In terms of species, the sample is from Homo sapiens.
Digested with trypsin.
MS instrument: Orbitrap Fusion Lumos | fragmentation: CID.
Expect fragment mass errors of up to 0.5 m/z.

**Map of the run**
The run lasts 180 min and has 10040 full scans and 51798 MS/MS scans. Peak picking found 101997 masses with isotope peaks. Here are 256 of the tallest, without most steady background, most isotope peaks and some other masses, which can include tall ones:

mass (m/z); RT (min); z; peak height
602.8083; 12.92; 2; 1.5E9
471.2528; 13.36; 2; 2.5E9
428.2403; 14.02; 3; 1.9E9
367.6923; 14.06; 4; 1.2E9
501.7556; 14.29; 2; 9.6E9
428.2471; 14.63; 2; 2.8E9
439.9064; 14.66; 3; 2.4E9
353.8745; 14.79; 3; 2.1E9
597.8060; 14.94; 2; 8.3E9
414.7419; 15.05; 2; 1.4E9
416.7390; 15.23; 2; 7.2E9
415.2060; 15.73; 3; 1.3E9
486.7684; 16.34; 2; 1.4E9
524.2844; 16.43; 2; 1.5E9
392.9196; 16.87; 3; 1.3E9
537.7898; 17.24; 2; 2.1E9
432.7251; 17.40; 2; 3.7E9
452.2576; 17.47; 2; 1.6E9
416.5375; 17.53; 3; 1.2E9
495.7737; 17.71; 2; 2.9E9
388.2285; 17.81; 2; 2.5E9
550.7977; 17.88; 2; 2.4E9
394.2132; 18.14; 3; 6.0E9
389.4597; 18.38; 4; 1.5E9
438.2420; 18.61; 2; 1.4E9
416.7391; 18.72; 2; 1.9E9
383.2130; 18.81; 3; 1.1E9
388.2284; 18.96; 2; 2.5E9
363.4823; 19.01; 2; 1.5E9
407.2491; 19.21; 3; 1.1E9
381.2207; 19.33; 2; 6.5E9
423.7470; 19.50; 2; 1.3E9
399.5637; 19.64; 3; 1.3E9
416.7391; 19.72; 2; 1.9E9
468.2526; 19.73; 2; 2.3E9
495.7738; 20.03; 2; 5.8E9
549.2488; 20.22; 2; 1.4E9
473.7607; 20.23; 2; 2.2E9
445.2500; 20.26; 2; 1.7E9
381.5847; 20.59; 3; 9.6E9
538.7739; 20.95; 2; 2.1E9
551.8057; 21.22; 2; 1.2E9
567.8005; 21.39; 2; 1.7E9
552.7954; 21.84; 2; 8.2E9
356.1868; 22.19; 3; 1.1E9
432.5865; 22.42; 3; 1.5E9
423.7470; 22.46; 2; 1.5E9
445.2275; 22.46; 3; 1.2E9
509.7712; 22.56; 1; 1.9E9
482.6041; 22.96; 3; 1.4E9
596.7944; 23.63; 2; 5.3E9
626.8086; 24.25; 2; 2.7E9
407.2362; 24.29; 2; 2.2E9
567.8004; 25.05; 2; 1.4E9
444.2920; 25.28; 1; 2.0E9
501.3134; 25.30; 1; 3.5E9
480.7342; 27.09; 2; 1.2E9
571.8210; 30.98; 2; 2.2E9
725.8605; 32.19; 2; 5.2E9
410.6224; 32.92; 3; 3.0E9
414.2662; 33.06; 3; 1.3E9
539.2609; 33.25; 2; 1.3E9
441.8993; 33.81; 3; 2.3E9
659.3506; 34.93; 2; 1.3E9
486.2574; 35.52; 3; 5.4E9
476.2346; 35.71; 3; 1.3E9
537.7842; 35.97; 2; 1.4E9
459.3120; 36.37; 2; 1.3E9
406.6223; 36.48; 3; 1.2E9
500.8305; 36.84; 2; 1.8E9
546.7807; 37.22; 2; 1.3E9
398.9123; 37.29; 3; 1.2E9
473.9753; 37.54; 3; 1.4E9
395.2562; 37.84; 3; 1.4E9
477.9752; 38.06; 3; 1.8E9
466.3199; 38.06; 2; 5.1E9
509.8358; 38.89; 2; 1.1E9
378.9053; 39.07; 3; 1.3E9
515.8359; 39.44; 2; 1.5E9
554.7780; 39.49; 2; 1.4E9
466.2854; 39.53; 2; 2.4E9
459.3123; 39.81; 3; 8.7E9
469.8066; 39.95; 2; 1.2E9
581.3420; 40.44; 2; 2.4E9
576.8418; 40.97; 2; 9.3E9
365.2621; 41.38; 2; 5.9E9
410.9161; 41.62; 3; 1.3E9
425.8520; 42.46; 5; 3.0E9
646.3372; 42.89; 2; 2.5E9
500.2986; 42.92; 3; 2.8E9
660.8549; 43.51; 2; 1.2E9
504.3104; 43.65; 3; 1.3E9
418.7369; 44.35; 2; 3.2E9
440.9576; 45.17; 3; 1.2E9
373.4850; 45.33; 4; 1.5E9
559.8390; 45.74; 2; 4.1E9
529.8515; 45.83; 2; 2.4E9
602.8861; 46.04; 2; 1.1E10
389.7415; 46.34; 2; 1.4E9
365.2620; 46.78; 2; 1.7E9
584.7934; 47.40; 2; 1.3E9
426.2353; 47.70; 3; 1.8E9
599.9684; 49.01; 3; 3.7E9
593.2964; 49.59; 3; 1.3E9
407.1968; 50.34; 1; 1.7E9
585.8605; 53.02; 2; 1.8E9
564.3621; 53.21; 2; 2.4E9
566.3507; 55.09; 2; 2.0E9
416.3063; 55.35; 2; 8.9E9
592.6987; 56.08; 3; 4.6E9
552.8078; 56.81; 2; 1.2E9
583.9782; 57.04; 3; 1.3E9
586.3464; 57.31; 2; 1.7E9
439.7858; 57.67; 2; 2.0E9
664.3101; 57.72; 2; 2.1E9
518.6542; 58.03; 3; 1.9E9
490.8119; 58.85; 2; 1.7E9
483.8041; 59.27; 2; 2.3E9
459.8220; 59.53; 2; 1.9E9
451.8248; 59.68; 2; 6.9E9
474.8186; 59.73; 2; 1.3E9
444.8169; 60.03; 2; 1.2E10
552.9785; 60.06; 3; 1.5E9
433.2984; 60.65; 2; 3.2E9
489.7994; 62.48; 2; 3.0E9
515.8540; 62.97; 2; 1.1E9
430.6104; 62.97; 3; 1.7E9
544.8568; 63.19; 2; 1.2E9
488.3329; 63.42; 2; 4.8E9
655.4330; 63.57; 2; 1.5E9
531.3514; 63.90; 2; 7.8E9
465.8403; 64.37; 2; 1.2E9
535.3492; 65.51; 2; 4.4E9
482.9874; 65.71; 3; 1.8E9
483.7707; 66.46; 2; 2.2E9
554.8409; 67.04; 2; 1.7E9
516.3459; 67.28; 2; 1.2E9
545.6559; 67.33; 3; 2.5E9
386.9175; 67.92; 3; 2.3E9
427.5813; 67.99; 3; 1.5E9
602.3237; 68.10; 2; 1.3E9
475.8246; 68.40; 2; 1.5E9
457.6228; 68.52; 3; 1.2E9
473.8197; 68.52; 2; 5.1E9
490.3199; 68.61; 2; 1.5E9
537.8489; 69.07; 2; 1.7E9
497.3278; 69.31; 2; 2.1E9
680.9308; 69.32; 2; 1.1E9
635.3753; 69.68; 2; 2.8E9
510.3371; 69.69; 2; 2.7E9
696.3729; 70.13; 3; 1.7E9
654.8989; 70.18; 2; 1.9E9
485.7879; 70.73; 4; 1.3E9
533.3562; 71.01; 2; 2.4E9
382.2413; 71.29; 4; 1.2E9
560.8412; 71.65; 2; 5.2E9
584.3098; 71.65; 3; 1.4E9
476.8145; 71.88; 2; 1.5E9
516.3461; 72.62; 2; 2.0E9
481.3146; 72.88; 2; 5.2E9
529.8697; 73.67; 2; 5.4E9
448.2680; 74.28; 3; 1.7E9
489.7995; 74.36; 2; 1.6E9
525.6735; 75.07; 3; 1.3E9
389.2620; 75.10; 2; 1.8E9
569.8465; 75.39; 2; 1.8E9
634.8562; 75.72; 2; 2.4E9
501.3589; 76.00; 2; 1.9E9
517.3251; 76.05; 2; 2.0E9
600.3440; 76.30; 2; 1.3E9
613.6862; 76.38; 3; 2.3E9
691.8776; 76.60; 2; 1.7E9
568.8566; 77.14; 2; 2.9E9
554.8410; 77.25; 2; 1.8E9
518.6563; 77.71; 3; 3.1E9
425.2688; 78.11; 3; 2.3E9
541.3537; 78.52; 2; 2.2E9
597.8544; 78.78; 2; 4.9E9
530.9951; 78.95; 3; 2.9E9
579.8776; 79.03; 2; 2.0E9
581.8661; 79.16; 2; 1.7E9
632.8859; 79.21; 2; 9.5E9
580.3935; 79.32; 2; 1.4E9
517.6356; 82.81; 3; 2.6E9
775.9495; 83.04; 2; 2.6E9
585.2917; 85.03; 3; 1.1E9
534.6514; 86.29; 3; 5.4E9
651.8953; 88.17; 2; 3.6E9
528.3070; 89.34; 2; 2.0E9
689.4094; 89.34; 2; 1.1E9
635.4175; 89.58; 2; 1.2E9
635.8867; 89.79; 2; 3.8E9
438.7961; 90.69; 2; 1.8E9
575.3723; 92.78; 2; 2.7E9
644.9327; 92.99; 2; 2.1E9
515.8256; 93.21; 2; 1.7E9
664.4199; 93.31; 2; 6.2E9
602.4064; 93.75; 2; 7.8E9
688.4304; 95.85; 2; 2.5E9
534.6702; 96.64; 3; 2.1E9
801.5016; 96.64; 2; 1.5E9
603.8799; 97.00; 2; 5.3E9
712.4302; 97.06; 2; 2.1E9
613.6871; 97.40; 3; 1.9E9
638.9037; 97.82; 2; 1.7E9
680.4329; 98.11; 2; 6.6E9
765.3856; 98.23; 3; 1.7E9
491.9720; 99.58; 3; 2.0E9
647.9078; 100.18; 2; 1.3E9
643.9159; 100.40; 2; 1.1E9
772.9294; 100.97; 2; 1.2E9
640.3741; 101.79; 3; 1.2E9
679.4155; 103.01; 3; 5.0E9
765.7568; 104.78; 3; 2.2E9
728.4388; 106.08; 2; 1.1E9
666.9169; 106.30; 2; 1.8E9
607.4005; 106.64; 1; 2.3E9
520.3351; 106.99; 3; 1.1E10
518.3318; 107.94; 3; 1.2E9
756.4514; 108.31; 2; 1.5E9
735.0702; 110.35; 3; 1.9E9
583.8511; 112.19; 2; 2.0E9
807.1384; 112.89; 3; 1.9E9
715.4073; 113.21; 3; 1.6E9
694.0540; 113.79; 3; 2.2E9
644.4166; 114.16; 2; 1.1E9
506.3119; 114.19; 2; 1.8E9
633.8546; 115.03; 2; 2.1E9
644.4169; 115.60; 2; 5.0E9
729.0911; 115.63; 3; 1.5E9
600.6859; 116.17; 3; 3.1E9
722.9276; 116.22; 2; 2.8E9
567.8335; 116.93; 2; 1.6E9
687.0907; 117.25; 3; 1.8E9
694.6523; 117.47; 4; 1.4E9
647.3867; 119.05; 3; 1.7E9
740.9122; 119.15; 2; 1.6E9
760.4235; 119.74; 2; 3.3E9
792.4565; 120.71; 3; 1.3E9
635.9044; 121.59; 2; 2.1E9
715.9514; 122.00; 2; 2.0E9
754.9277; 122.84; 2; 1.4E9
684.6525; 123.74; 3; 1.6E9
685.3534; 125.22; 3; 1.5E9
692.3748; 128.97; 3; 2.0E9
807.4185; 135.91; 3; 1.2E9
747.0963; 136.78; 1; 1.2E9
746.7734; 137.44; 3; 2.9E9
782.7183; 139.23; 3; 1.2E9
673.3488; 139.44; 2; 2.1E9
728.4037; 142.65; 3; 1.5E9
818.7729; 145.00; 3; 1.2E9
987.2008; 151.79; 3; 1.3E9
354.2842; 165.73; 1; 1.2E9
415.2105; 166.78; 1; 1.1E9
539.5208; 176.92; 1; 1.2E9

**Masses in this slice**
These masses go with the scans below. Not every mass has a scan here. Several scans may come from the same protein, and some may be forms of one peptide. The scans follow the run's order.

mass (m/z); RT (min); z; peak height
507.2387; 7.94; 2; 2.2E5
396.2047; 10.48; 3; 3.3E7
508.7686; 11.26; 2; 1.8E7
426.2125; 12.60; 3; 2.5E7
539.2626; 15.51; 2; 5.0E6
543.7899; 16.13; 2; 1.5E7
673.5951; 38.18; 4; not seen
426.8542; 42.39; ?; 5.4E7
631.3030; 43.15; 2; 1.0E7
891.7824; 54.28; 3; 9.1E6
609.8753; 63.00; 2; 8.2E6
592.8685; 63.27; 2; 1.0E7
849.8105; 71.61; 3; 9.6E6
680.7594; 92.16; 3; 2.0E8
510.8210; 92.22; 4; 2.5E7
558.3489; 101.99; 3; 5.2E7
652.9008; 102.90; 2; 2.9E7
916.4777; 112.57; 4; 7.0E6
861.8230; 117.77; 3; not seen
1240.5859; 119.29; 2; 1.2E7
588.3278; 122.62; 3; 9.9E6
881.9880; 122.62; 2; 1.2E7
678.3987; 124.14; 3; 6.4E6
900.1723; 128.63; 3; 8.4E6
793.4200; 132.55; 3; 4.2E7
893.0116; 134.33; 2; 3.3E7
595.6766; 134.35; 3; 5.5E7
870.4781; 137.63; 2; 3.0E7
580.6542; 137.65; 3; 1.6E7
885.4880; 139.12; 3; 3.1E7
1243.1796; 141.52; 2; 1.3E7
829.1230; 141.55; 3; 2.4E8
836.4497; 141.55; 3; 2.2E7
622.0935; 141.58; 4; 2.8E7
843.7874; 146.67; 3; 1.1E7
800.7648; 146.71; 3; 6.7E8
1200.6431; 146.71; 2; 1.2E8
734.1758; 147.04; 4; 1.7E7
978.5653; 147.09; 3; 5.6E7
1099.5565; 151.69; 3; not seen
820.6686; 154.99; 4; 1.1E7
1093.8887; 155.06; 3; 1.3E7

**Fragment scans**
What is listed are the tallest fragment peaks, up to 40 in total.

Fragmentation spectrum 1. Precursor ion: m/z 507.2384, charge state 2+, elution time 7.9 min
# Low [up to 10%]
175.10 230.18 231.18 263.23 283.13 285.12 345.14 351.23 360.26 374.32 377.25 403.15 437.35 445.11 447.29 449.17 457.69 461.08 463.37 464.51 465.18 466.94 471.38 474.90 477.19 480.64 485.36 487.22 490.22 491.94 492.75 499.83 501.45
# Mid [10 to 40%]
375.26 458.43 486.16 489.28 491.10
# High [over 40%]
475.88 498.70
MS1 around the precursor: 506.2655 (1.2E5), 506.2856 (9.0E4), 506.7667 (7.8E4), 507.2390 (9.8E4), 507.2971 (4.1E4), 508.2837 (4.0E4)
Identified fragments: no ion series assigned
Best match: unassigned

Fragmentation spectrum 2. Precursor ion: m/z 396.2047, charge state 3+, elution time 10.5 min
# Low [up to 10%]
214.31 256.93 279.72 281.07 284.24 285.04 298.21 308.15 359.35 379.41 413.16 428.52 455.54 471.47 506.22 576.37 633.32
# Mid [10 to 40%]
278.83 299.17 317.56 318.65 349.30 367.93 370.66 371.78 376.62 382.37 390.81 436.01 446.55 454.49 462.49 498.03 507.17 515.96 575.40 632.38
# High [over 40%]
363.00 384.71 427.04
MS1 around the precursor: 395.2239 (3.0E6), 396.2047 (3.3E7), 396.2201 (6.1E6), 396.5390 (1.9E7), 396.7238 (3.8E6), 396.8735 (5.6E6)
Identified fragments: 446.55 is y4, 575.40 is y5, 632.38 is y6, 454.49 is b2, 471.47 is b7++, 507.17 is b8++, 462.49 is b7-H2O++, 498.03 is b8-H2O++, 317.56 is y3 or b1, 427.04 is b6-H2O++ or y8-H2O++, 436.01 is y8++ or b6++, 455.54 is b2 iso1, 576.37 is y5 iso1, 633.32 is y6 iso1
Best match: [TMT6plex]-SHTGEEAAR
Chance of being right: 99%
From: Copine-2 (CPNE2, Q96FN4)

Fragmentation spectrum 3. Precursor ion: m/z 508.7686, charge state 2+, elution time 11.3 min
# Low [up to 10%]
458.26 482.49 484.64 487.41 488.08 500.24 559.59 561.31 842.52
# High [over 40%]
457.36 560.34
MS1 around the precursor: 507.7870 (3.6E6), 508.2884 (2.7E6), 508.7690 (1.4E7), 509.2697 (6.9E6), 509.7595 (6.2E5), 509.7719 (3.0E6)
Identified fragments: 457.36 is y4, 560.34 is b3, 842.52 is b6, 458.26 is y4 iso1, 561.31 is b3 iso1
Best match: [TMT6plex]-SQDPGQR
Chance of being right: 90%
From: Zinc finger HIT domain-containing protein 1 (ZNHIT1, O43257)

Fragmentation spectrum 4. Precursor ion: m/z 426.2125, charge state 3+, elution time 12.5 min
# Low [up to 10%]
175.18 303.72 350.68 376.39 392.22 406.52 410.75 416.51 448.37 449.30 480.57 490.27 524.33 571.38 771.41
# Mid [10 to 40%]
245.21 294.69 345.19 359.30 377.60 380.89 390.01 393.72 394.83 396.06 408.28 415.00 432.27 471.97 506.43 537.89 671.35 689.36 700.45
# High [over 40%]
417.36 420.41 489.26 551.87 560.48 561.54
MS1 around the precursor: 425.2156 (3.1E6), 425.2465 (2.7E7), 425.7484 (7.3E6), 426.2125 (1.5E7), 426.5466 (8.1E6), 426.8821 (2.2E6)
Identified fragments: 175.18 is y1, 392.22 is y3, 489.26 is y4, 245.21 is y4++, 689.36 is y6, 345.19 is y6++, 480.57 is y8++, 432.27 is b2, 294.69 is b3++, 359.30 is b4++, 394.83 is b5++, 471.97 is b7++, 551.87 is b8++, 571.38 is b3-NH3, 771.41 is b5-NH3, 560.48 is a3 or y5, 420.41 is prec-H2O+++, 490.27 is y4 iso1
Best match: [TMT6plex]-SDREAPGC[Carbamidomethyl]R
Chance of being right: 99%
From: Vacuolar protein sorting-associated protein 11 homolog (VPS11, Q9H270)

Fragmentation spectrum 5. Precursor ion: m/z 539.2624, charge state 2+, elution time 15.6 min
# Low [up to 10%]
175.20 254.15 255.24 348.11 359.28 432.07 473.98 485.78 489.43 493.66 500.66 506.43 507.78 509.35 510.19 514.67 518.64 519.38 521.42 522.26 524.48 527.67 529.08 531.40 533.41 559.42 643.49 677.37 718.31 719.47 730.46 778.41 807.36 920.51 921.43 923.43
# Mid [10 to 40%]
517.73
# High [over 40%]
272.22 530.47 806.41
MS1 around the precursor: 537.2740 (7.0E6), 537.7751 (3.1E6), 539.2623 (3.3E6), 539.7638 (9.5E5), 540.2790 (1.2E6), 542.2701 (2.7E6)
Identified fragments: 175.20 is y1, 272.22 is y2, 559.42 is y5, 519.38 is b2, 677.37 is b4, 806.41 is b5, 255.24 is y2-NH3, 778.41 is a5, 530.47 is prec-H2O++, 807.36 is b5 iso1
Best match: [TMT6plex]-C[Carbamidomethyl]ESAEPR
Chance of being right: 90%
From: Pre-mRNA-processing factor 6 (PRPF6, O94906)

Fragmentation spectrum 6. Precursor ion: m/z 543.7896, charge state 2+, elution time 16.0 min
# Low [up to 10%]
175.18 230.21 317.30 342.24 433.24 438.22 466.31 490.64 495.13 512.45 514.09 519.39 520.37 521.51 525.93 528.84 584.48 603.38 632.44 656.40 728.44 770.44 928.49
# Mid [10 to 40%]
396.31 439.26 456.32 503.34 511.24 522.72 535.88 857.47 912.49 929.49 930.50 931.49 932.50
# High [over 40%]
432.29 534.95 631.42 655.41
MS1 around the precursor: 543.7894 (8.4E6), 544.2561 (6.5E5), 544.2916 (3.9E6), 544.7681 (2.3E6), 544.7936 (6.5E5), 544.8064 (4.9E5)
Identified fragments: 175.18 is y1, 456.32 is y4, 584.48 is y5, 655.41 is y6, 770.44 is y7, 317.30 is b1, 432.29 is b2, 503.34 is b3, 631.42 is b4, 728.44 is b5, 912.49 is b7, 342.24 is y3-NH3, 438.22 is y4-H2O, 439.26 is y4-NH3, 603.38 is a4, 534.95 is prec-H2O++, 433.24 is b2 iso1, 632.44 is b4 iso1, 656.40 is y6 iso1
Best match: [TMT6plex]-SDAQPPSR
Chance of being right: 99%
From: Ubinuclein-2 (UBN2, Q6ZU65)

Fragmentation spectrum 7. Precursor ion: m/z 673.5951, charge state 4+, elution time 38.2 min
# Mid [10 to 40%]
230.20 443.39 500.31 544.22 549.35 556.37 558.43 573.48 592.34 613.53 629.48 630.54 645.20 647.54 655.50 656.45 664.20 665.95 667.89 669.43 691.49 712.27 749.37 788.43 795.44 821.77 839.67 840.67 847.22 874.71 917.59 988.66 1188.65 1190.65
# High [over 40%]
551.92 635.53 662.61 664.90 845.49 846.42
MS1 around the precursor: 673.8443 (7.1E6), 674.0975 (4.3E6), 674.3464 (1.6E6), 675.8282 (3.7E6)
Identified fragments: 691.49 is y4, 551.92 is y8++, 549.35 is y11+++, 592.34 is y12+++, 635.53 is y13+++, 712.27 is y15+++, 558.43 is b4, 788.43 is b6, 917.59 is b7, 795.44 is b11++, 874.71 is b13++, 645.20 is y10++ or a5, 667.89 is b15+++ or y14-H2O+++, 669.43 is prec-H2O++++
Best match: [TMT6plex]-AGAEDDEEK[TMT6plex]GEGTPREEGK[TMT6plex]
Chance of being right: 99%
From: Zinc finger CCCH domain-containing protein 18 (ZC3H18, Q86VM9)

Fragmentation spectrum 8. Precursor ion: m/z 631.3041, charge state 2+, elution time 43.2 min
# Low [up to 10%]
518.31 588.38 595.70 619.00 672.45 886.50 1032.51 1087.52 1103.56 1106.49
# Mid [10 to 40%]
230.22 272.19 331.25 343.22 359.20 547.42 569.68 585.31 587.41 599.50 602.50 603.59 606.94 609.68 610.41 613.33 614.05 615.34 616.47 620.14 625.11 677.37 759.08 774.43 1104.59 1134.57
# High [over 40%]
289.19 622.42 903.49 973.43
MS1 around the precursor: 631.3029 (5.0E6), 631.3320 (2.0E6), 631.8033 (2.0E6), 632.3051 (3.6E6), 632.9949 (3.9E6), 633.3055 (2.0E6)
Identified fragments: 289.19 is y3, 677.37 is y6, 903.49 is y8, 359.20 is b1, 585.31 is b3, 672.45 is b4, 973.43 is b6, 1087.52 is b8, 272.19 is y3-NH3, 331.25 is a1, 622.42 is prec-H2O++
Best match: [TMT6plex]-EPESWDGGR
Chance of being right: 70%
From: Rho guanine nucleotide exchange factor 35 (ARHGEF35, A5YM69) (or a close relative), if the peptide is right

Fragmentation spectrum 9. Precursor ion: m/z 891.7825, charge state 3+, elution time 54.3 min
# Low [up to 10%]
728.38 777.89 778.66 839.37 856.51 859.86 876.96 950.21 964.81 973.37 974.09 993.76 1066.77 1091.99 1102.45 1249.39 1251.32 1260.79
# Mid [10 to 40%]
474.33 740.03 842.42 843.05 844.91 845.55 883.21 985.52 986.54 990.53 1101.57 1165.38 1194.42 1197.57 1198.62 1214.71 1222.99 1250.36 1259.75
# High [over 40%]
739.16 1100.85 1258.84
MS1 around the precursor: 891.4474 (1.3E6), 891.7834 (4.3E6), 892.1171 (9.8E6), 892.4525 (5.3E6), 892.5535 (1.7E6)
Identified fragments: 474.33 is y4, 990.53 is y10, 739.16 is y12++, 844.91 is y14++, 1066.77 is y18++, 1194.42 is y21++, 728.38 is b6, 856.51 is b7, 985.52 is b8, 1197.57 is b10, 777.89 is b11++, 842.42 is b12++, 950.21 is b15++, 993.76 is b16++, 1100.85 is b18++, 1165.38 is b19++, 1214.71 is b20++, 1250.36 is b21++, 1101.57 is y11-H2O, 839.37 is b7-NH3, 876.96 is b13-H2O++, 986.54 is b8 iso1, 1102.45 is y11-H2O iso1, 1198.62 is b10 iso1
Best match: [TMT6plex]-GPSAGEQEPDK[TMT6plex]ESGASVDEVAR
Chance of being right: 99%
From: Isoform 2 of Methionine aminopeptidase 2 (METAP2, P50579-2)

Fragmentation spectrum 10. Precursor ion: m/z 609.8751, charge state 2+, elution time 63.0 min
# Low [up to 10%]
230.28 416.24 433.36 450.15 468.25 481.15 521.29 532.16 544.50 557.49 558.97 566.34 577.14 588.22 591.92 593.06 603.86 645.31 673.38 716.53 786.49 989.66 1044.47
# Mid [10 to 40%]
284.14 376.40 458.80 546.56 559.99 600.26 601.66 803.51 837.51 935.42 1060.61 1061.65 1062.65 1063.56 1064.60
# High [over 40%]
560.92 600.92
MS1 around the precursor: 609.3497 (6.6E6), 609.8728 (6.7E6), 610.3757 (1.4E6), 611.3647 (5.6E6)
Identified fragments: 376.40 is y1, 433.36 is y2, 546.56 is y3, 716.53 is y5, 803.51 is y6, 416.24 is b2, 673.38 is b5, 645.31 is a5, 600.92 is prec-H2O++
Best match: [TMT6plex]-GESGILGK[TMT6plex]
Chance of being right: 85%
From: U4/U6 small nuclear ribonucleoprotein Prp4 (PRPF4, O43172)

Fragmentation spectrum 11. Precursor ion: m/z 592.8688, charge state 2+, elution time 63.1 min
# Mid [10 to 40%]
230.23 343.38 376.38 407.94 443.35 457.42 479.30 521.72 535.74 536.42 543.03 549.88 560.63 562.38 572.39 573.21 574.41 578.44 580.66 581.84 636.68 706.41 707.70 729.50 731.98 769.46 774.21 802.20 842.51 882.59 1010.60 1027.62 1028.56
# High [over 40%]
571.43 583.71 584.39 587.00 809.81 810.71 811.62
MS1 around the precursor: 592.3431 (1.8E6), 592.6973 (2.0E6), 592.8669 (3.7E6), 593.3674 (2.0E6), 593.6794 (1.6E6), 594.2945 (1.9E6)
Identified fragments: 729.50 is y6, 842.51 is y7, 343.38 is b1, 769.46 is b5, 882.59 is b6, 1010.60 is b7, 583.71 is prec-H2O++
Best match: [TMT6plex]-LLQQGLQR
Chance of being right: 99%
From: Ubinuclein-2 (UBN2, Q6ZU65)

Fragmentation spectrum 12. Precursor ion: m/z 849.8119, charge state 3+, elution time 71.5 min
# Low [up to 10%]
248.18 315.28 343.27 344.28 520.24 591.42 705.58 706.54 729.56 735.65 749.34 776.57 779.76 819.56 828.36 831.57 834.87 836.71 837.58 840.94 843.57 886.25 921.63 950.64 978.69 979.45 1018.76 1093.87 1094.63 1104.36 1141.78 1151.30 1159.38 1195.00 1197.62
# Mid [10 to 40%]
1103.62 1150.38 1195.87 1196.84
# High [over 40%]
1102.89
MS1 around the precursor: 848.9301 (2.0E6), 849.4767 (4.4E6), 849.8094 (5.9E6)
Identified fragments: 978.69 is y18++, 776.57 is b8, 735.65 is y12-H2O++, 248.18 is b3-H2O
Best match: AGHNVIALVGGATARLGDPSGRTK[TMT6plex]
Chance of being right: 75%
From: Tyrosine--tRNA ligase, mitochondrial (YARS2, Q9Y2Z4), if the peptide is right

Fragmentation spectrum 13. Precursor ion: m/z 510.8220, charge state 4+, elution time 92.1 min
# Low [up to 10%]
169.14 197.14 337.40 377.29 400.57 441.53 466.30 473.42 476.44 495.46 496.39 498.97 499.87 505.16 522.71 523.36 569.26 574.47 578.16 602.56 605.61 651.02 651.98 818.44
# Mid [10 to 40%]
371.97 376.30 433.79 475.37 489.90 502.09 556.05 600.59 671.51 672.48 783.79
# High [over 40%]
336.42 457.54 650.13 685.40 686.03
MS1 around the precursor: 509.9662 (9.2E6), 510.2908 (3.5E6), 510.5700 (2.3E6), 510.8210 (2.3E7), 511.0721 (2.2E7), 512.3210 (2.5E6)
Identified fragments: 376.30 is y1, 475.37 is y2, 574.47 is y3, 671.51 is y4, 336.42 is y4++, 371.97 is y5++, 600.59 is b7++, 650.13 is b8++, 685.40 is b9++, 783.79 is b11++, 377.29 is y1 iso1, 476.44 is y2 iso1, 672.48 is y4 iso1
Best match: [TMT6plex]-TK[TMT6plex]APDDLVAPVVK[TMT6plex]
Chance of being right: 99%
From: U4/U6 small nuclear ribonucleoprotein Prp4 (PRPF4, O43172)

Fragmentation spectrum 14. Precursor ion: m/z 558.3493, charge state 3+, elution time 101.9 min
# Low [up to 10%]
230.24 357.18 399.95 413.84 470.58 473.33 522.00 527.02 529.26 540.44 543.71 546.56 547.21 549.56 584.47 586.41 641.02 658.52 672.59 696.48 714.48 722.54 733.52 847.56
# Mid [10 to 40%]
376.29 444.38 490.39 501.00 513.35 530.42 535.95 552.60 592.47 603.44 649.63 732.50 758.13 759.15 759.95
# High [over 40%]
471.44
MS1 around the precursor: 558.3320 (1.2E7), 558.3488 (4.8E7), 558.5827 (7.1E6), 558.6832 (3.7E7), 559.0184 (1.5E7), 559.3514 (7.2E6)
Identified fragments: 376.29 is y1, 490.39 is y2, 603.44 is y3, 732.50 is y4, 847.56 is y5, 413.84 is b5++, 471.44 is b6++, 535.95 is b7++, 592.47 is b8++, 649.63 is b9++, 473.33 is y2-NH3, 586.41 is y3-NH3, 714.48 is y4-H2O, 696.48 is b4-NH3, 552.60 is prec-H2O+++, 733.52 is y4 iso1
Best match: [TMT6plex]-RTLLIDELNK[TMT6plex]
Chance of being right: 99%
From: Anillin (ANLN, Q9NQW6)

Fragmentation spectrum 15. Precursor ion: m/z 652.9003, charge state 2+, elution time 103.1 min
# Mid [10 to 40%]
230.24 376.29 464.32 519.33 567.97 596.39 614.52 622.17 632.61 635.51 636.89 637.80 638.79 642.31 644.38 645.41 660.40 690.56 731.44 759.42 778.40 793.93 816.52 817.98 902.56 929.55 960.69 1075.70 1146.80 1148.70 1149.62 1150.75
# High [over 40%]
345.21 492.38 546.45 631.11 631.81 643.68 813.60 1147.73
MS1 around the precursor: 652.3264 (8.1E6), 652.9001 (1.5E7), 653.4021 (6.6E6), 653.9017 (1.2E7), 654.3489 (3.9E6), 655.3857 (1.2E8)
Identified fragments: 376.29 is y1, 546.45 is y3, 813.60 is y6, 960.69 is y7, 345.21 is b1, 492.38 is b2, 660.40 is b4, 759.42 is b5, 816.52 is b6, 929.55 is b7, 642.31 is b4-H2O, 464.32 is a2, 731.44 is a5, 643.68 is prec-H2O++
Best match: [TMT6plex]-DFPAVGLK[TMT6plex]
Chance of being right: 99%
From: Glycoprotein-N-acetylgalactosamine 3-beta-galactosyltransferase 1 (C1GALT1, Q9NS00)

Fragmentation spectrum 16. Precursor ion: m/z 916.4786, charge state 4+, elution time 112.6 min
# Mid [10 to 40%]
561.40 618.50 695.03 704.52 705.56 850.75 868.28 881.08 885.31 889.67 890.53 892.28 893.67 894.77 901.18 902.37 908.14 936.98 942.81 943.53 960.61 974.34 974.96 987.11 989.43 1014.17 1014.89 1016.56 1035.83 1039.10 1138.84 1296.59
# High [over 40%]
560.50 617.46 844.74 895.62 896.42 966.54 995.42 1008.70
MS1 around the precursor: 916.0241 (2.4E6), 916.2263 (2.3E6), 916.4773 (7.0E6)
Identified fragments: 560.50 is y3, 617.46 is y4, 704.52 is y5, 1138.84 is y9, 895.62 is b7-NH3, 561.40 is y3 iso1, 618.50 is y4 iso1
Best match: [TMT6plex]-LVSQTGPVHAPIFTM[Oxidation]SVEVDGNSFEASGPSK[TMT6plex]
Chance of being right: 15%
Could also be: [TMT6plex]-EQMSALGESGWQEDINRLQVVASQWTLK[TMT6plex] picked at isotope +1 [10%]
More than one sequence is compatible with the scan.
From: Interleukin enhancer-binding factor 3 (ILF3, Q12906), if the peptide is right

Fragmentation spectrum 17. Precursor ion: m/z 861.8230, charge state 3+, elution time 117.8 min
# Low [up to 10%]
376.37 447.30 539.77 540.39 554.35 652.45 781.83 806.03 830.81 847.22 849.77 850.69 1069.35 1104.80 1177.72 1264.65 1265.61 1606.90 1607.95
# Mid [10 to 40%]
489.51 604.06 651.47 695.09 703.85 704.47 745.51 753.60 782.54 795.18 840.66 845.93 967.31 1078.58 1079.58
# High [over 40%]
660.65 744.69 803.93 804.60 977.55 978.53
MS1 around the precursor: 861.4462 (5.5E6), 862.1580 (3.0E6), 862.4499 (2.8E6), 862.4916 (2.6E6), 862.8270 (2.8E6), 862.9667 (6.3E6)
Identified fragments: 376.37 is y1, 447.30 is y2, 651.47 is y4, 977.55 is y7, 1078.58 is y8, 539.77 is y8++, 1177.72 is y9, 1264.65 is y10, 554.35 is b5++, 604.06 is b6++, 660.65 is b7++, 703.85 is b8++, 753.60 is b9++, 1606.90 is b10, 967.31 is b13++, 1069.35 is b15++, 1104.80 is b16++, 695.09 is b8-H2O++, 744.69 is b9-H2O++, 489.51 is y7++ or b4++, 795.18 is b10-H2O++ or y13-NH3++, 803.93 is b10++ or y13++, 652.45 is y4 iso1, 1079.58 is y8 iso1, 1265.61 is y10 iso1, 1607.95 is b10 iso1
Best match: [TMT6plex]-K[TMT6plex]VYEEVLSVTPNDGFAK[TMT6plex]
Chance of being right: 99%
From: Aspartyl/asparaginyl beta-hydroxylase (ASPH, Q12797)

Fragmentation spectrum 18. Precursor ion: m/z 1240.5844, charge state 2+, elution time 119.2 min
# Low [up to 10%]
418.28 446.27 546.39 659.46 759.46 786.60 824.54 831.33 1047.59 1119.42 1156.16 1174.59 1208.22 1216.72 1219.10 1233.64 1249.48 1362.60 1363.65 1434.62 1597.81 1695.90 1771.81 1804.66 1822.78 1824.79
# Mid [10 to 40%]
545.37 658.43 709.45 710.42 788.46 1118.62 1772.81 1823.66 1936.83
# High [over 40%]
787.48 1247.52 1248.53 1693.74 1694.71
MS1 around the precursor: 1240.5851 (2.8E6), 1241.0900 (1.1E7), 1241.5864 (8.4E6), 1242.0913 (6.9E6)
Identified fragments: 709.45 is y5, 824.54 is y6, 1247.52 is y9, 1362.60 is y10, 1693.74 is y13, 1822.78 is y14, 446.27 is b2, 545.37 is b3, 658.43 is b4, 787.48 is b5, 1047.59 is b7, 1118.62 is b8, 1233.64 is b9, 1771.81 is b13, 1804.66 is y14-H2O, 418.28 is a2, 759.46 is a5, 659.46 is b4 iso1, 710.42 is y5 iso1, 788.46 is b5 iso1, 1119.42 is b8 iso1
Best match: [TMT6plex]-DTVLEPYADPYYDYEIER
Chance of being right: 99%
From: Zinc finger CCCH domain-containing protein 18 (ZC3H18, Q86VM9)

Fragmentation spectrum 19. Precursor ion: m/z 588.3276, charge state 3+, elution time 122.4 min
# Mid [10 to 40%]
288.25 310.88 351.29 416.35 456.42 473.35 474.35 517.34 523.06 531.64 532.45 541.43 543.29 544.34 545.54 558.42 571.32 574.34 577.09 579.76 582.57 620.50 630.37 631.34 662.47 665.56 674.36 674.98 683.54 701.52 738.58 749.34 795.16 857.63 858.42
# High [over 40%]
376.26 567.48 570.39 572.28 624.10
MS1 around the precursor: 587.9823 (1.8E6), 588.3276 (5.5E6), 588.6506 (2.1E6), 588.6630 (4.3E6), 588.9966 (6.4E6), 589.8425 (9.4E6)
Identified fragments: 288.25 is y2, 416.35 is y3, 517.34 is y4, 567.48 is b8++, 624.10 is b9++, 674.36 is b10++, 738.58 is b11++, 795.16 is b12++, 558.42 is b8-H2O++, 665.56 is b10-H2O++, 574.34 is a3, 351.29 is y6++ or b4++, 523.06 is b7-H2O++ or y9-H2O++, 701.52 is y6 or b4, 582.57 is prec-H2O+++
Best match: [TMT6plex]-QFPVMTEAITQIR
Chance of being right: 99%
From: Acyl-CoA dehydrogenase family member 10 (ACAD10, Q6JQN1)

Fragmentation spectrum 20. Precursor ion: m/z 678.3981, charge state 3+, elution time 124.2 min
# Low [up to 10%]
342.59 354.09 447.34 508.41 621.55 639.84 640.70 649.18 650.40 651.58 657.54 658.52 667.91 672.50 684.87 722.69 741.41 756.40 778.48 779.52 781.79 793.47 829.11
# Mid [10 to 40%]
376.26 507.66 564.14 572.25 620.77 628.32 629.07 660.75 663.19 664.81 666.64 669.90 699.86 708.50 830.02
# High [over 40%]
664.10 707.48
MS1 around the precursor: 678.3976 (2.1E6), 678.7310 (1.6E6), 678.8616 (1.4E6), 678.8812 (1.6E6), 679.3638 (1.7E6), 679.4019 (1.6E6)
Identified fragments: 376.26 is y1, 447.34 is y2, 707.48 is y4, 778.48 is y5, 572.25 is b8++, 628.32 is b9++, 664.10 is b10++, 708.50 is y4 iso1
Best match: [TMT6plex]-LHVTALDYLAPYAK[TMT6plex]
Chance of being right: 60%
From: 60S ribosome subunit biogenesis protein NIP7 homolog (NIP7, Q9Y221), if the peptide is right

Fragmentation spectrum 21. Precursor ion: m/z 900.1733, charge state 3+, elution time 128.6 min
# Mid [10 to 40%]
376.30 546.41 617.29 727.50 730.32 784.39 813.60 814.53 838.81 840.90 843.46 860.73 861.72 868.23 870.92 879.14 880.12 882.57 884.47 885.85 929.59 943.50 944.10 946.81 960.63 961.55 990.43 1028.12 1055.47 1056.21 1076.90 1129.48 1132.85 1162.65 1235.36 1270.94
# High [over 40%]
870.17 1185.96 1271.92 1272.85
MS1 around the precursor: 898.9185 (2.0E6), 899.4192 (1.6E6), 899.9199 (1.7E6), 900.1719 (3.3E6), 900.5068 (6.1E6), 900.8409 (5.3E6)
Compared with scan 15, the neutral mass is about 1393.71 Da heavier. Recurring here: that scan's y1, y3, y6 and y7.
Identified fragments: 376.30 is y1, 546.41 is y3, 813.60 is y6, 960.63 is y7, 838.81 is y11++, 946.81 is y13++, 990.43 is y14++, 1055.47 is y15++, 1129.48 is y16++, 1185.96 is y17++, 870.17 is b11++, 943.50 is b12++, 1076.90 is b15++, 814.53 is y6 iso1, 961.55 is y7 iso1
Best match: [TMT6plex]-VLFMSSEENK[TMT6plex]DFPAVGLK[TMT6plex]
Chance of being right: 99%
From: Glycoprotein-N-acetylgalactosamine 3-beta-galactosyltransferase 1 (C1GALT1, Q9NS00)

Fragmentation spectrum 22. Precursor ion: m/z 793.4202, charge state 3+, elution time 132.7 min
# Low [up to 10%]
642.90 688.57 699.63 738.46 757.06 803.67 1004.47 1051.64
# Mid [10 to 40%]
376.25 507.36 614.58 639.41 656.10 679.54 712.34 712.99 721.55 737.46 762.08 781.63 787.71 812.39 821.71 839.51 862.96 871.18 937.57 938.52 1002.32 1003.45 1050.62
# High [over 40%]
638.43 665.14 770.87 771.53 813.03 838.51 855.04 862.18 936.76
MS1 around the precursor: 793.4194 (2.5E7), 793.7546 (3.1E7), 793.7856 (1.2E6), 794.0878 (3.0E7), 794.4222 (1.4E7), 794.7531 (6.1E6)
Identified fragments: 376.25 is y1, 507.36 is y2, 638.43 is y3, 737.46 is y4, 838.51 is y5, 937.57 is y6, 1050.62 is y7, 688.57 is y10++, 1003.45 is b6, 614.58 is b8++, 665.14 is b9++, 721.55 is b10++, 770.87 is b11++, 821.71 is b12++, 871.18 is b13++, 936.76 is b14++, 1002.32 is b15++, 679.54 is y10-H2O++, 762.08 is b11-H2O++, 862.18 is b13-H2O++, 787.71 is prec-H2O+++, 639.41 is y3 iso1, 738.46 is y4 iso1, 839.51 is y5 iso1, 938.52 is y6 iso1, 1004.47 is b6 iso1, 1051.64 is y7 iso1
Best match: [TMT6plex]-WTEIEDSHTLVTVMMK[TMT6plex]
Chance of being right: 99%
From: FAST kinase domain-containing protein 4 (TBRG4, Q969Z0)

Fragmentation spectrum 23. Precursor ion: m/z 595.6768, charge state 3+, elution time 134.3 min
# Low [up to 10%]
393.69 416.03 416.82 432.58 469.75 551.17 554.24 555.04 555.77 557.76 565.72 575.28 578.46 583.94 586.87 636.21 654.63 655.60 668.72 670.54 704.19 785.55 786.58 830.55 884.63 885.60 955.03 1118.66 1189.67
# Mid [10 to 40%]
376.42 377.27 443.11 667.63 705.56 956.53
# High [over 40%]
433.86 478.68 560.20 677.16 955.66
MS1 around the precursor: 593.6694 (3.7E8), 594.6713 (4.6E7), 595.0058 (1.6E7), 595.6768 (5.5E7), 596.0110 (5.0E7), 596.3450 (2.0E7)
Identified fragments: 376.42 is y1, 667.63 is y4, 830.55 is y5, 416.03 is y5++, 670.54 is b4, 785.55 is b5, 884.63 is b6, 443.11 is b6++, 955.66 is b7, 478.68 is b7++, 1118.66 is b8, 560.20 is b8++, 1189.67 is b9, 677.16 is b10++, 705.56 is b11++, 578.46 is y3-H2O, 433.86 is b6-H2O++, 668.72 is y4 iso1, 786.58 is b5 iso1, 885.60 is b6 iso1, 956.53 is b7 iso1
Best match: [TMT6plex]-DVLLDVAYAYGK[TMT6plex]
Chance of being right: 99%
From: FAST kinase domain-containing protein 4 (TBRG4, Q969Z0)

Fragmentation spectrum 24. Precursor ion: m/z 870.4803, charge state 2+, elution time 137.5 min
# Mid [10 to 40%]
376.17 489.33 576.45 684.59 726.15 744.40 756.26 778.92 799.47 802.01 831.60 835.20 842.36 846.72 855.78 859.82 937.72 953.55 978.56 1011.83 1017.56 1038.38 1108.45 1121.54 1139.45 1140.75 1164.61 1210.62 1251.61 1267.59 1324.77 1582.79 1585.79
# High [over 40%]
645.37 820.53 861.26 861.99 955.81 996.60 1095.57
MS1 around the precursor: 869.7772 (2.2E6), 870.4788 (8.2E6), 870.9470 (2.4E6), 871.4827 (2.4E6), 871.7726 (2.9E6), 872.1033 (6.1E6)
Identified fragments: 376.17 is y1, 489.33 is y2, 576.45 is y3, 996.60 is y6, 1095.57 is y7, 1210.62 is y8, 1324.77 is y9, 645.37 is b3, 744.40 is b4, 978.56 is b6, 1164.61 is b7, 1251.61 is b8, 861.26 is prec-H2O++
Best match: [TMT6plex]-WNDVSFWSIK[TMT6plex]
Chance of being right: 99%
From: Midasin (MDN1, Q9NU22)

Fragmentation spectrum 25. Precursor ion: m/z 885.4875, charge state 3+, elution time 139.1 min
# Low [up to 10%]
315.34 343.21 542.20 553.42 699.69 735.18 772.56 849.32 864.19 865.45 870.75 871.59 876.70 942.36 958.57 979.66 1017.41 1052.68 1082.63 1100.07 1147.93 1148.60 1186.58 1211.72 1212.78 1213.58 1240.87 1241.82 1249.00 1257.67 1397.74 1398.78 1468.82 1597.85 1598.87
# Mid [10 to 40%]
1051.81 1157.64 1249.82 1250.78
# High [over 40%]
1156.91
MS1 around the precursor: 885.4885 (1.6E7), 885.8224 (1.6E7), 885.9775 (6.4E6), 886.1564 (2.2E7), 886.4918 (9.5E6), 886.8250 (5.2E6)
Identified fragments: 553.42 is y5, 1082.63 is y8, 1211.72 is y9, 1397.74 is y10, 699.69 is y10++, 1468.82 is y11, 735.18 is y11++, 1597.85 is y12, 772.56 is b5, 958.57 is b6, 1186.58 is b8, 1257.67 is b9, 1051.81 is b14++, 1100.07 is b15++, 1240.87 is b18++, 315.34 is a1, 343.21 is y3 or b1, 1156.91 is y18++ or b16++, 1398.78 is y10 iso1, 1598.87 is y12 iso1
Best match: [TMT6plex]-IPSNMWVEAWETAK[TMT6plex]PIPAR
Chance of being right: 99%
From: Rab3 GTPase-activating protein catalytic subunit (RAB3GAP1, Q15042)

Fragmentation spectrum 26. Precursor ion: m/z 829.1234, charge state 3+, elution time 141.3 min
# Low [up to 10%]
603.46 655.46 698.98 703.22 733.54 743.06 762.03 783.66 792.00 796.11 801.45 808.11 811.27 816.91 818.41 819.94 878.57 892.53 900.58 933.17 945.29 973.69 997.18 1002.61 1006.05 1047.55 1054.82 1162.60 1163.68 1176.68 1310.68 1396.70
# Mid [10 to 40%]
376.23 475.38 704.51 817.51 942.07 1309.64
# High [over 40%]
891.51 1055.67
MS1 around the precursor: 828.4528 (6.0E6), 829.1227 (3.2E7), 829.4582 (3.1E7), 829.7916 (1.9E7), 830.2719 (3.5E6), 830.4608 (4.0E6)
Identified fragments: 376.23 is y1, 475.38 is y2, 603.46 is y3, 704.51 is y4, 817.51 is y5, 1002.61 is y7, 1176.68 is y9, 801.45 is b5, 900.58 is b6, 1047.55 is b7, 1162.60 is b8, 1309.64 is b9, 1396.70 is b10, 698.98 is b10++, 891.51 is b14++, 942.07 is b15++, 1006.05 is b16++, 1055.67 is b17++, 733.54 is b11-H2O++, 762.03 is b12-H2O++, 933.17 is b15-H2O++, 997.18 is b16-H2O++, 818.41 is y5 iso1, 1163.68 is b8 iso1, 1310.68 is b9 iso1
Best match: [TMT6plex]-LLSEEVFDFSSGQITQVK[TMT6plex]
Chance of being right: 99%
From: Exportin-1 (XPO1, O14980)

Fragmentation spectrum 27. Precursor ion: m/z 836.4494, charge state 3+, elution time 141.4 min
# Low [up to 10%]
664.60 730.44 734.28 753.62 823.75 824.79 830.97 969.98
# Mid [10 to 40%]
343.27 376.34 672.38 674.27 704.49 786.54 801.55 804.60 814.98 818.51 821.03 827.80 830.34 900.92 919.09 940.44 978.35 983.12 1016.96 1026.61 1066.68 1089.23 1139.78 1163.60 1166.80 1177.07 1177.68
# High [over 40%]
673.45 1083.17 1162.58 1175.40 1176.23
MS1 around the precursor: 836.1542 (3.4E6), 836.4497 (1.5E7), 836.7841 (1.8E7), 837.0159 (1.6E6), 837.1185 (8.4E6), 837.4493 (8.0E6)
Identified fragments: no ion series assigned
Best match: no reliable match

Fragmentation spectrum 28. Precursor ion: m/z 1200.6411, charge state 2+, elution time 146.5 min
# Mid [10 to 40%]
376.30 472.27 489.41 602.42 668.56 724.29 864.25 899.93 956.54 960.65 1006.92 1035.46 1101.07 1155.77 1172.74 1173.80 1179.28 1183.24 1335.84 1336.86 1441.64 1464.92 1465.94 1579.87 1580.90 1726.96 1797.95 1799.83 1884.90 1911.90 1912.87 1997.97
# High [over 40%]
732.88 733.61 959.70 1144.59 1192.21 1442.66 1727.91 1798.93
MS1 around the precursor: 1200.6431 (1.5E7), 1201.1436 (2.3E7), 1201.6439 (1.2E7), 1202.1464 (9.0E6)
Identified fragments: 376.30 is y1, 489.41 is y2, 602.42 is y3, 959.70 is y6, 1172.74 is y8, 1335.84 is y9, 668.56 is y9++, 1464.92 is y10, 732.88 is y10++, 1579.87 is y11, 1726.96 is y12, 864.25 is y12++, 1797.95 is y13, 1006.92 is y15++, 1035.46 is y16++, 1101.07 is y17++, 1144.59 is y18++, 1441.64 is b13, 1798.93 is b16, 1911.90 is b17, 1155.77 is y8-NH3, 472.27 is b5-H2O or y2-NH3, 899.93 is b16++ or y13++, 956.54 is b17++ or y14++, 960.65 is y6 iso1, 1336.86 is y9 iso1, 1465.94 is y10 iso1, 1799.83 is b16 iso1
Best match: [Acetyl]-ASMGTLAFDEYGRPFLIIK[TMT6plex]
Chance of being right: 99%
From: T-complex protein 1 subunit epsilon (CCT5, P48643)

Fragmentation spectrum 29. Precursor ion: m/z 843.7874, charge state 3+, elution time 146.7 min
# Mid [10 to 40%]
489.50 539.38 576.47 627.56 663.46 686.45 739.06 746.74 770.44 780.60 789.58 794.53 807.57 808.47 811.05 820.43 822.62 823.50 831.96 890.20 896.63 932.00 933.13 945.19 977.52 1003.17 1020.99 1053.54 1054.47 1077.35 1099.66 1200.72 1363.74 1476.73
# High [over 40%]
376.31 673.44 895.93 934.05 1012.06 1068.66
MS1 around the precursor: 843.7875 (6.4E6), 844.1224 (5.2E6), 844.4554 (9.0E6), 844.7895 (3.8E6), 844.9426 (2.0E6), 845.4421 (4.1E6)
Identified fragments: 376.31 is y1, 489.50 is y2, 576.47 is y3, 663.46 is y4, 823.50 is y5, 1053.54 is y7, 1099.66 is b8, 1200.72 is b9, 1363.74 is b10, 1476.73 is b11, 739.06 is b11++, 789.58 is b12++, 934.05 is b14++, 977.52 is b15++, 1020.99 is b16++, 673.44 is b10-H2O++, 780.60 is b12-H2O++, 1012.06 is b16-H2O++, 1068.66 is b17-H2O++
Best match: [TMT6plex]-SLLEQDLATYITEC[Carbamidomethyl]SSLK[TMT6plex]
Chance of being right: 99%
From: Isoform 4 of Citron Rho-interacting kinase (CIT, O14578-4) (or a close relative)

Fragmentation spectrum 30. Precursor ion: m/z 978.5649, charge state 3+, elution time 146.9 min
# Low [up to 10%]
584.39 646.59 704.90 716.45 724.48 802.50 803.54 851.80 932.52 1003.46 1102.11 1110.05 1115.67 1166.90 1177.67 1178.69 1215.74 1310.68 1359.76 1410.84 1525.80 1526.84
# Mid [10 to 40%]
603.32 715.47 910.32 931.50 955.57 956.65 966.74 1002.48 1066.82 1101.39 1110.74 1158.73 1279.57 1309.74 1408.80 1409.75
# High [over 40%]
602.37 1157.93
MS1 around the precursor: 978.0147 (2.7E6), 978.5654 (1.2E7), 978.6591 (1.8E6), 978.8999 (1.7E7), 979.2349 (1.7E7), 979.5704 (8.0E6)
Identified fragments: 602.37 is y6, 715.47 is y7, 802.50 is y8, 931.50 is y9, 1002.48 is y10, 1115.67 is y11, 1525.80 is y15, 955.57 is b7, 1309.74 is b11, 1408.80 is b12, 704.90 is b12++, 910.32 is b16++, 966.74 is b17++, 1066.82 is b19++, 1110.05 is b20++, 1166.90 is b21++, 1279.57 is b24++, 584.39 is y6-H2O, 1101.39 is b20-H2O++, 1157.93 is b21-H2O++, 603.32 is y6 iso1, 716.45 is y7 iso1, 803.54 is y8 iso1, 956.65 is b7 iso1, 1003.46 is y10 iso1, 1310.68 is b11 iso1, 1409.75 is b12 iso1, 1526.84 is y15 iso1
Best match: [TMT6plex]-LTALQAQPGSIVPTLVLAESLPGATTR
Chance of being right: 90%
From: 4-hydroxyphenylpyruvate dioxygenase-like protein (HPDL, Q96IR7)

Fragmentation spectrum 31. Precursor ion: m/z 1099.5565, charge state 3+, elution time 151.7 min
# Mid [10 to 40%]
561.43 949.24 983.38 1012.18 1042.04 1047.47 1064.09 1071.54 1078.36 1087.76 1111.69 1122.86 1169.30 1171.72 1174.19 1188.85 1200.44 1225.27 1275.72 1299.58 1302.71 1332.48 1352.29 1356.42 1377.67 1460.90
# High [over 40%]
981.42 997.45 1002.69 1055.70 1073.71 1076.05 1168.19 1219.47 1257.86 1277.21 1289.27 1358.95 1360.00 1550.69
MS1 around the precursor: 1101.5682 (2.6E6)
Identified fragments: 561.43 is y3, 981.42 is b6, 1078.36 is b7, 1550.69 is b11, 1002.69 is b15++, 1076.05 is b16++, 1111.69 is b17++, 1168.19 is b18++, 1332.48 is b21++, 1460.90 is b24++, 1289.27 is y21++ or b20++
Best match: [TMT6plex]-NLM[Oxidation]DFDPQTDQPDQLFALLESAANK[TMT6plex] picked at isotope +1
Chance of being right: 60%
From: Midasin (MDN1, Q9NU22), if the peptide is right

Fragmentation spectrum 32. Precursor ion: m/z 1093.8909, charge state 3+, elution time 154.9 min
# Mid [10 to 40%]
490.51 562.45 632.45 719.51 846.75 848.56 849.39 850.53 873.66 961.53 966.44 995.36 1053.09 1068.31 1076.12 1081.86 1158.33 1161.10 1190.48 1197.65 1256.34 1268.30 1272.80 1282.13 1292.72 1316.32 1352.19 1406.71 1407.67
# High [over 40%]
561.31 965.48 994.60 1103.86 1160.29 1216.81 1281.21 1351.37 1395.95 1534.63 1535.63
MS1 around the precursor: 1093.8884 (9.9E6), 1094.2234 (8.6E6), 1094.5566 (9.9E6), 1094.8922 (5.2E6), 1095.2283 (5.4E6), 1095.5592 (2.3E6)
Identified fragments: 490.51 is y2, 561.31 is y3, 632.45 is y4, 719.51 is y5, 848.56 is y6, 961.53 is y7, 1292.72 is y10, 873.66 is y14++, 1158.33 is y19++, 850.53 is b5, 965.48 is b6, 1190.48 is b8, 1406.71 is b10, 1534.63 is b11, 994.60 is b15++, 1068.31 is b16++, 1103.86 is b17++, 1160.29 is b18++, 1216.81 is b19++, 1281.21 is b20++, 1395.95 is b23++, 1351.37 is b22-H2O++, 562.45 is y3 iso1, 849.39 is y6 iso1, 966.44 is b6 iso1, 1407.67 is b10 iso1, 1535.63 is b11 iso1
Best match: [TMT6plex]-NLMDFDPQTDQPDQLFALLESAANK[TMT6plex]
Chance of being right: 99%
From: Midasin (MDN1, Q9NU22)

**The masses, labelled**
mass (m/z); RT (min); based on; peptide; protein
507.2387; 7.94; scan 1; unknown; -
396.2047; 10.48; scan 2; [TMT6plex]-SHTGEEAAR; CPNE2
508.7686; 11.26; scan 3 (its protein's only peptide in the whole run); [TMT6plex]-SQDPGQR; ZNHIT1 (rests on one peptide)
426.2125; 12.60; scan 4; [TMT6plex]-SDREAPGC[Carbamidomethyl]R; VPS11
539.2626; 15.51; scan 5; [TMT6plex]-C[Carbamidomethyl]ESAEPR; PRPF6
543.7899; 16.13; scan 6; [TMT6plex]-SDAQPPSR; UBN2
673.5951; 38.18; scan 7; [TMT6plex]-AGAEDDEEK[TMT6plex]GEGTPREEGK[TMT6plex]; ZC3H18
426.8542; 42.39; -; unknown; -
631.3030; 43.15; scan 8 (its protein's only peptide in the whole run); [TMT6plex]-EPESWDGGR (uncertain); ARHGEF35 (or a close relative), if the peptide is right (rests on one peptide)
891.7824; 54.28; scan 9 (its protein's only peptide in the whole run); [TMT6plex]-GPSAGEQEPDK[TMT6plex]ESGASVDEVAR; METAP2 (rests on one peptide)
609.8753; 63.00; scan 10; [TMT6plex]-GESGILGK[TMT6plex]; PRPF4
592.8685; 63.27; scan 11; [TMT6plex]-LLQQGLQR; UBN2
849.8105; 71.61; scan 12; AGHNVIALVGGATARLGDPSGRTK[TMT6plex] (uncertain); YARS2, if the peptide is right
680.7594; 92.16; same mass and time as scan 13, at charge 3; [TMT6plex]-TK[TMT6plex]APDDLVAPVVK[TMT6plex]; PRPF4
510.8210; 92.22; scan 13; [TMT6plex]-TK[TMT6plex]APDDLVAPVVK[TMT6plex]; PRPF4
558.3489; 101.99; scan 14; [TMT6plex]-RTLLIDELNK[TMT6plex]; ANLN
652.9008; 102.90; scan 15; [TMT6plex]-DFPAVGLK[TMT6plex]; C1GALT1
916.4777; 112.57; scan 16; [TMT6plex]-LVSQTGPVHAPIFTM[Oxidation]SVEVDGNSFEASGPSK[TMT6plex] (only a guess); ILF3, if the peptide is right
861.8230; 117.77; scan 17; [TMT6plex]-K[TMT6plex]VYEEVLSVTPNDGFAK[TMT6plex]; ASPH
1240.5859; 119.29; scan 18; [TMT6plex]-DTVLEPYADPYYDYEIER; ZC3H18
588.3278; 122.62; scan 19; [TMT6plex]-QFPVMTEAITQIR; ACAD10
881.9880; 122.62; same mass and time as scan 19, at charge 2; [TMT6plex]-QFPVMTEAITQIR; ACAD10
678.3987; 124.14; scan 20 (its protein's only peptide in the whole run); [TMT6plex]-LHVTALDYLAPYAK[TMT6plex] (uncertain); NIP7, if the peptide is right (rests on one peptide)
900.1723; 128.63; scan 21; [TMT6plex]-VLFMSSEENK[TMT6plex]DFPAVGLK[TMT6plex]; C1GALT1
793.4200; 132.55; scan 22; [TMT6plex]-WTEIEDSHTLVTVMMK[TMT6plex]; TBRG4
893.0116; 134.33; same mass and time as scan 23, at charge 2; [TMT6plex]-DVLLDVAYAYGK[TMT6plex]; TBRG4
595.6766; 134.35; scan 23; [TMT6plex]-DVLLDVAYAYGK[TMT6plex]; TBRG4
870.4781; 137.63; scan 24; [TMT6plex]-WNDVSFWSIK[TMT6plex]; MDN1
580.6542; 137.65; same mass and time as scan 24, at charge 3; [TMT6plex]-WNDVSFWSIK[TMT6plex]; MDN1
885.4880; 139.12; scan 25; [TMT6plex]-IPSNMWVEAWETAK[TMT6plex]PIPAR; RAB3GAP1
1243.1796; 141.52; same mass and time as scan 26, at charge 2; [TMT6plex]-LLSEEVFDFSSGQITQVK[TMT6plex]; XPO1
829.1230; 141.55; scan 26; [TMT6plex]-LLSEEVFDFSSGQITQVK[TMT6plex]; XPO1
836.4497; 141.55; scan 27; unknown; -
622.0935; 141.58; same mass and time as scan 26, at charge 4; [TMT6plex]-LLSEEVFDFSSGQITQVK[TMT6plex]; XPO1
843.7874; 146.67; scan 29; [TMT6plex]-SLLEQDLATYITEC[Carbamidomethyl]SSLK[TMT6plex]; CIT (or a close relative)
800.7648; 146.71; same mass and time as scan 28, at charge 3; [Acetyl]-ASMGTLAFDEYGRPFLIIK[TMT6plex]; CCT5
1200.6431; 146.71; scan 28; [Acetyl]-ASMGTLAFDEYGRPFLIIK[TMT6plex]; CCT5
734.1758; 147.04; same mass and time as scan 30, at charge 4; [TMT6plex]-LTALQAQPGSIVPTLVLAESLPGATTR; HPDL
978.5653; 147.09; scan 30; [TMT6plex]-LTALQAQPGSIVPTLVLAESLPGATTR; HPDL
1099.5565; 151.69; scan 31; [TMT6plex]-NLM[Oxidation]DFDPQTDQPDQLFALLESAANK[TMT6plex] picked at isotope +1 (uncertain); MDN1, if the peptide is right
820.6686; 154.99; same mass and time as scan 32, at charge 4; [TMT6plex]-NLMDFDPQTDQPDQLFALLESAANK[TMT6plex]; MDN1
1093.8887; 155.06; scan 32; [TMT6plex]-NLMDFDPQTDQPDQLFALLESAANK[TMT6plex]; MDN1

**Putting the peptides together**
- Scans 6 and 11: 2 peptides of Ubinuclein-2 (UBN2, Q6ZU65). These scans cover residues 61-68 and 876-883 of its 1347 residues.
- Scans 7 and 18: 2 peptides of Zinc finger CCCH domain-containing protein 18 (ZC3H18, Q86VM9). These scans cover residues 150-168 and 361-378 of its 953 residues.
- Scans 10 and 13: 2 peptides of U4/U6 small nuclear ribonucleoprotein Prp4 (PRPF4, O43172). These scans cover residues 14-26 and 46-53 of its 522 residues.
- Scans 15 and 21: 2 peptides of Glycoprotein-N-acetylgalactosamine 3-beta-galactosyltransferase 1 (C1GALT1, Q9NS00). These scans cover residues 118-135 of its 363 residues.
- Scans 22 and 23: 2 peptides of FAST kinase domain-containing protein 4 (TBRG4, Q969Z0). These scans cover residues 215-230 and 293-304 of its 631 residues.
- Scans 24 and 32: 2 peptides of Midasin (MDN1, Q9NU22). These scans cover residues 2609-2633 and 3951-3960 of its 5596 residues. Scan 31 may belong here too.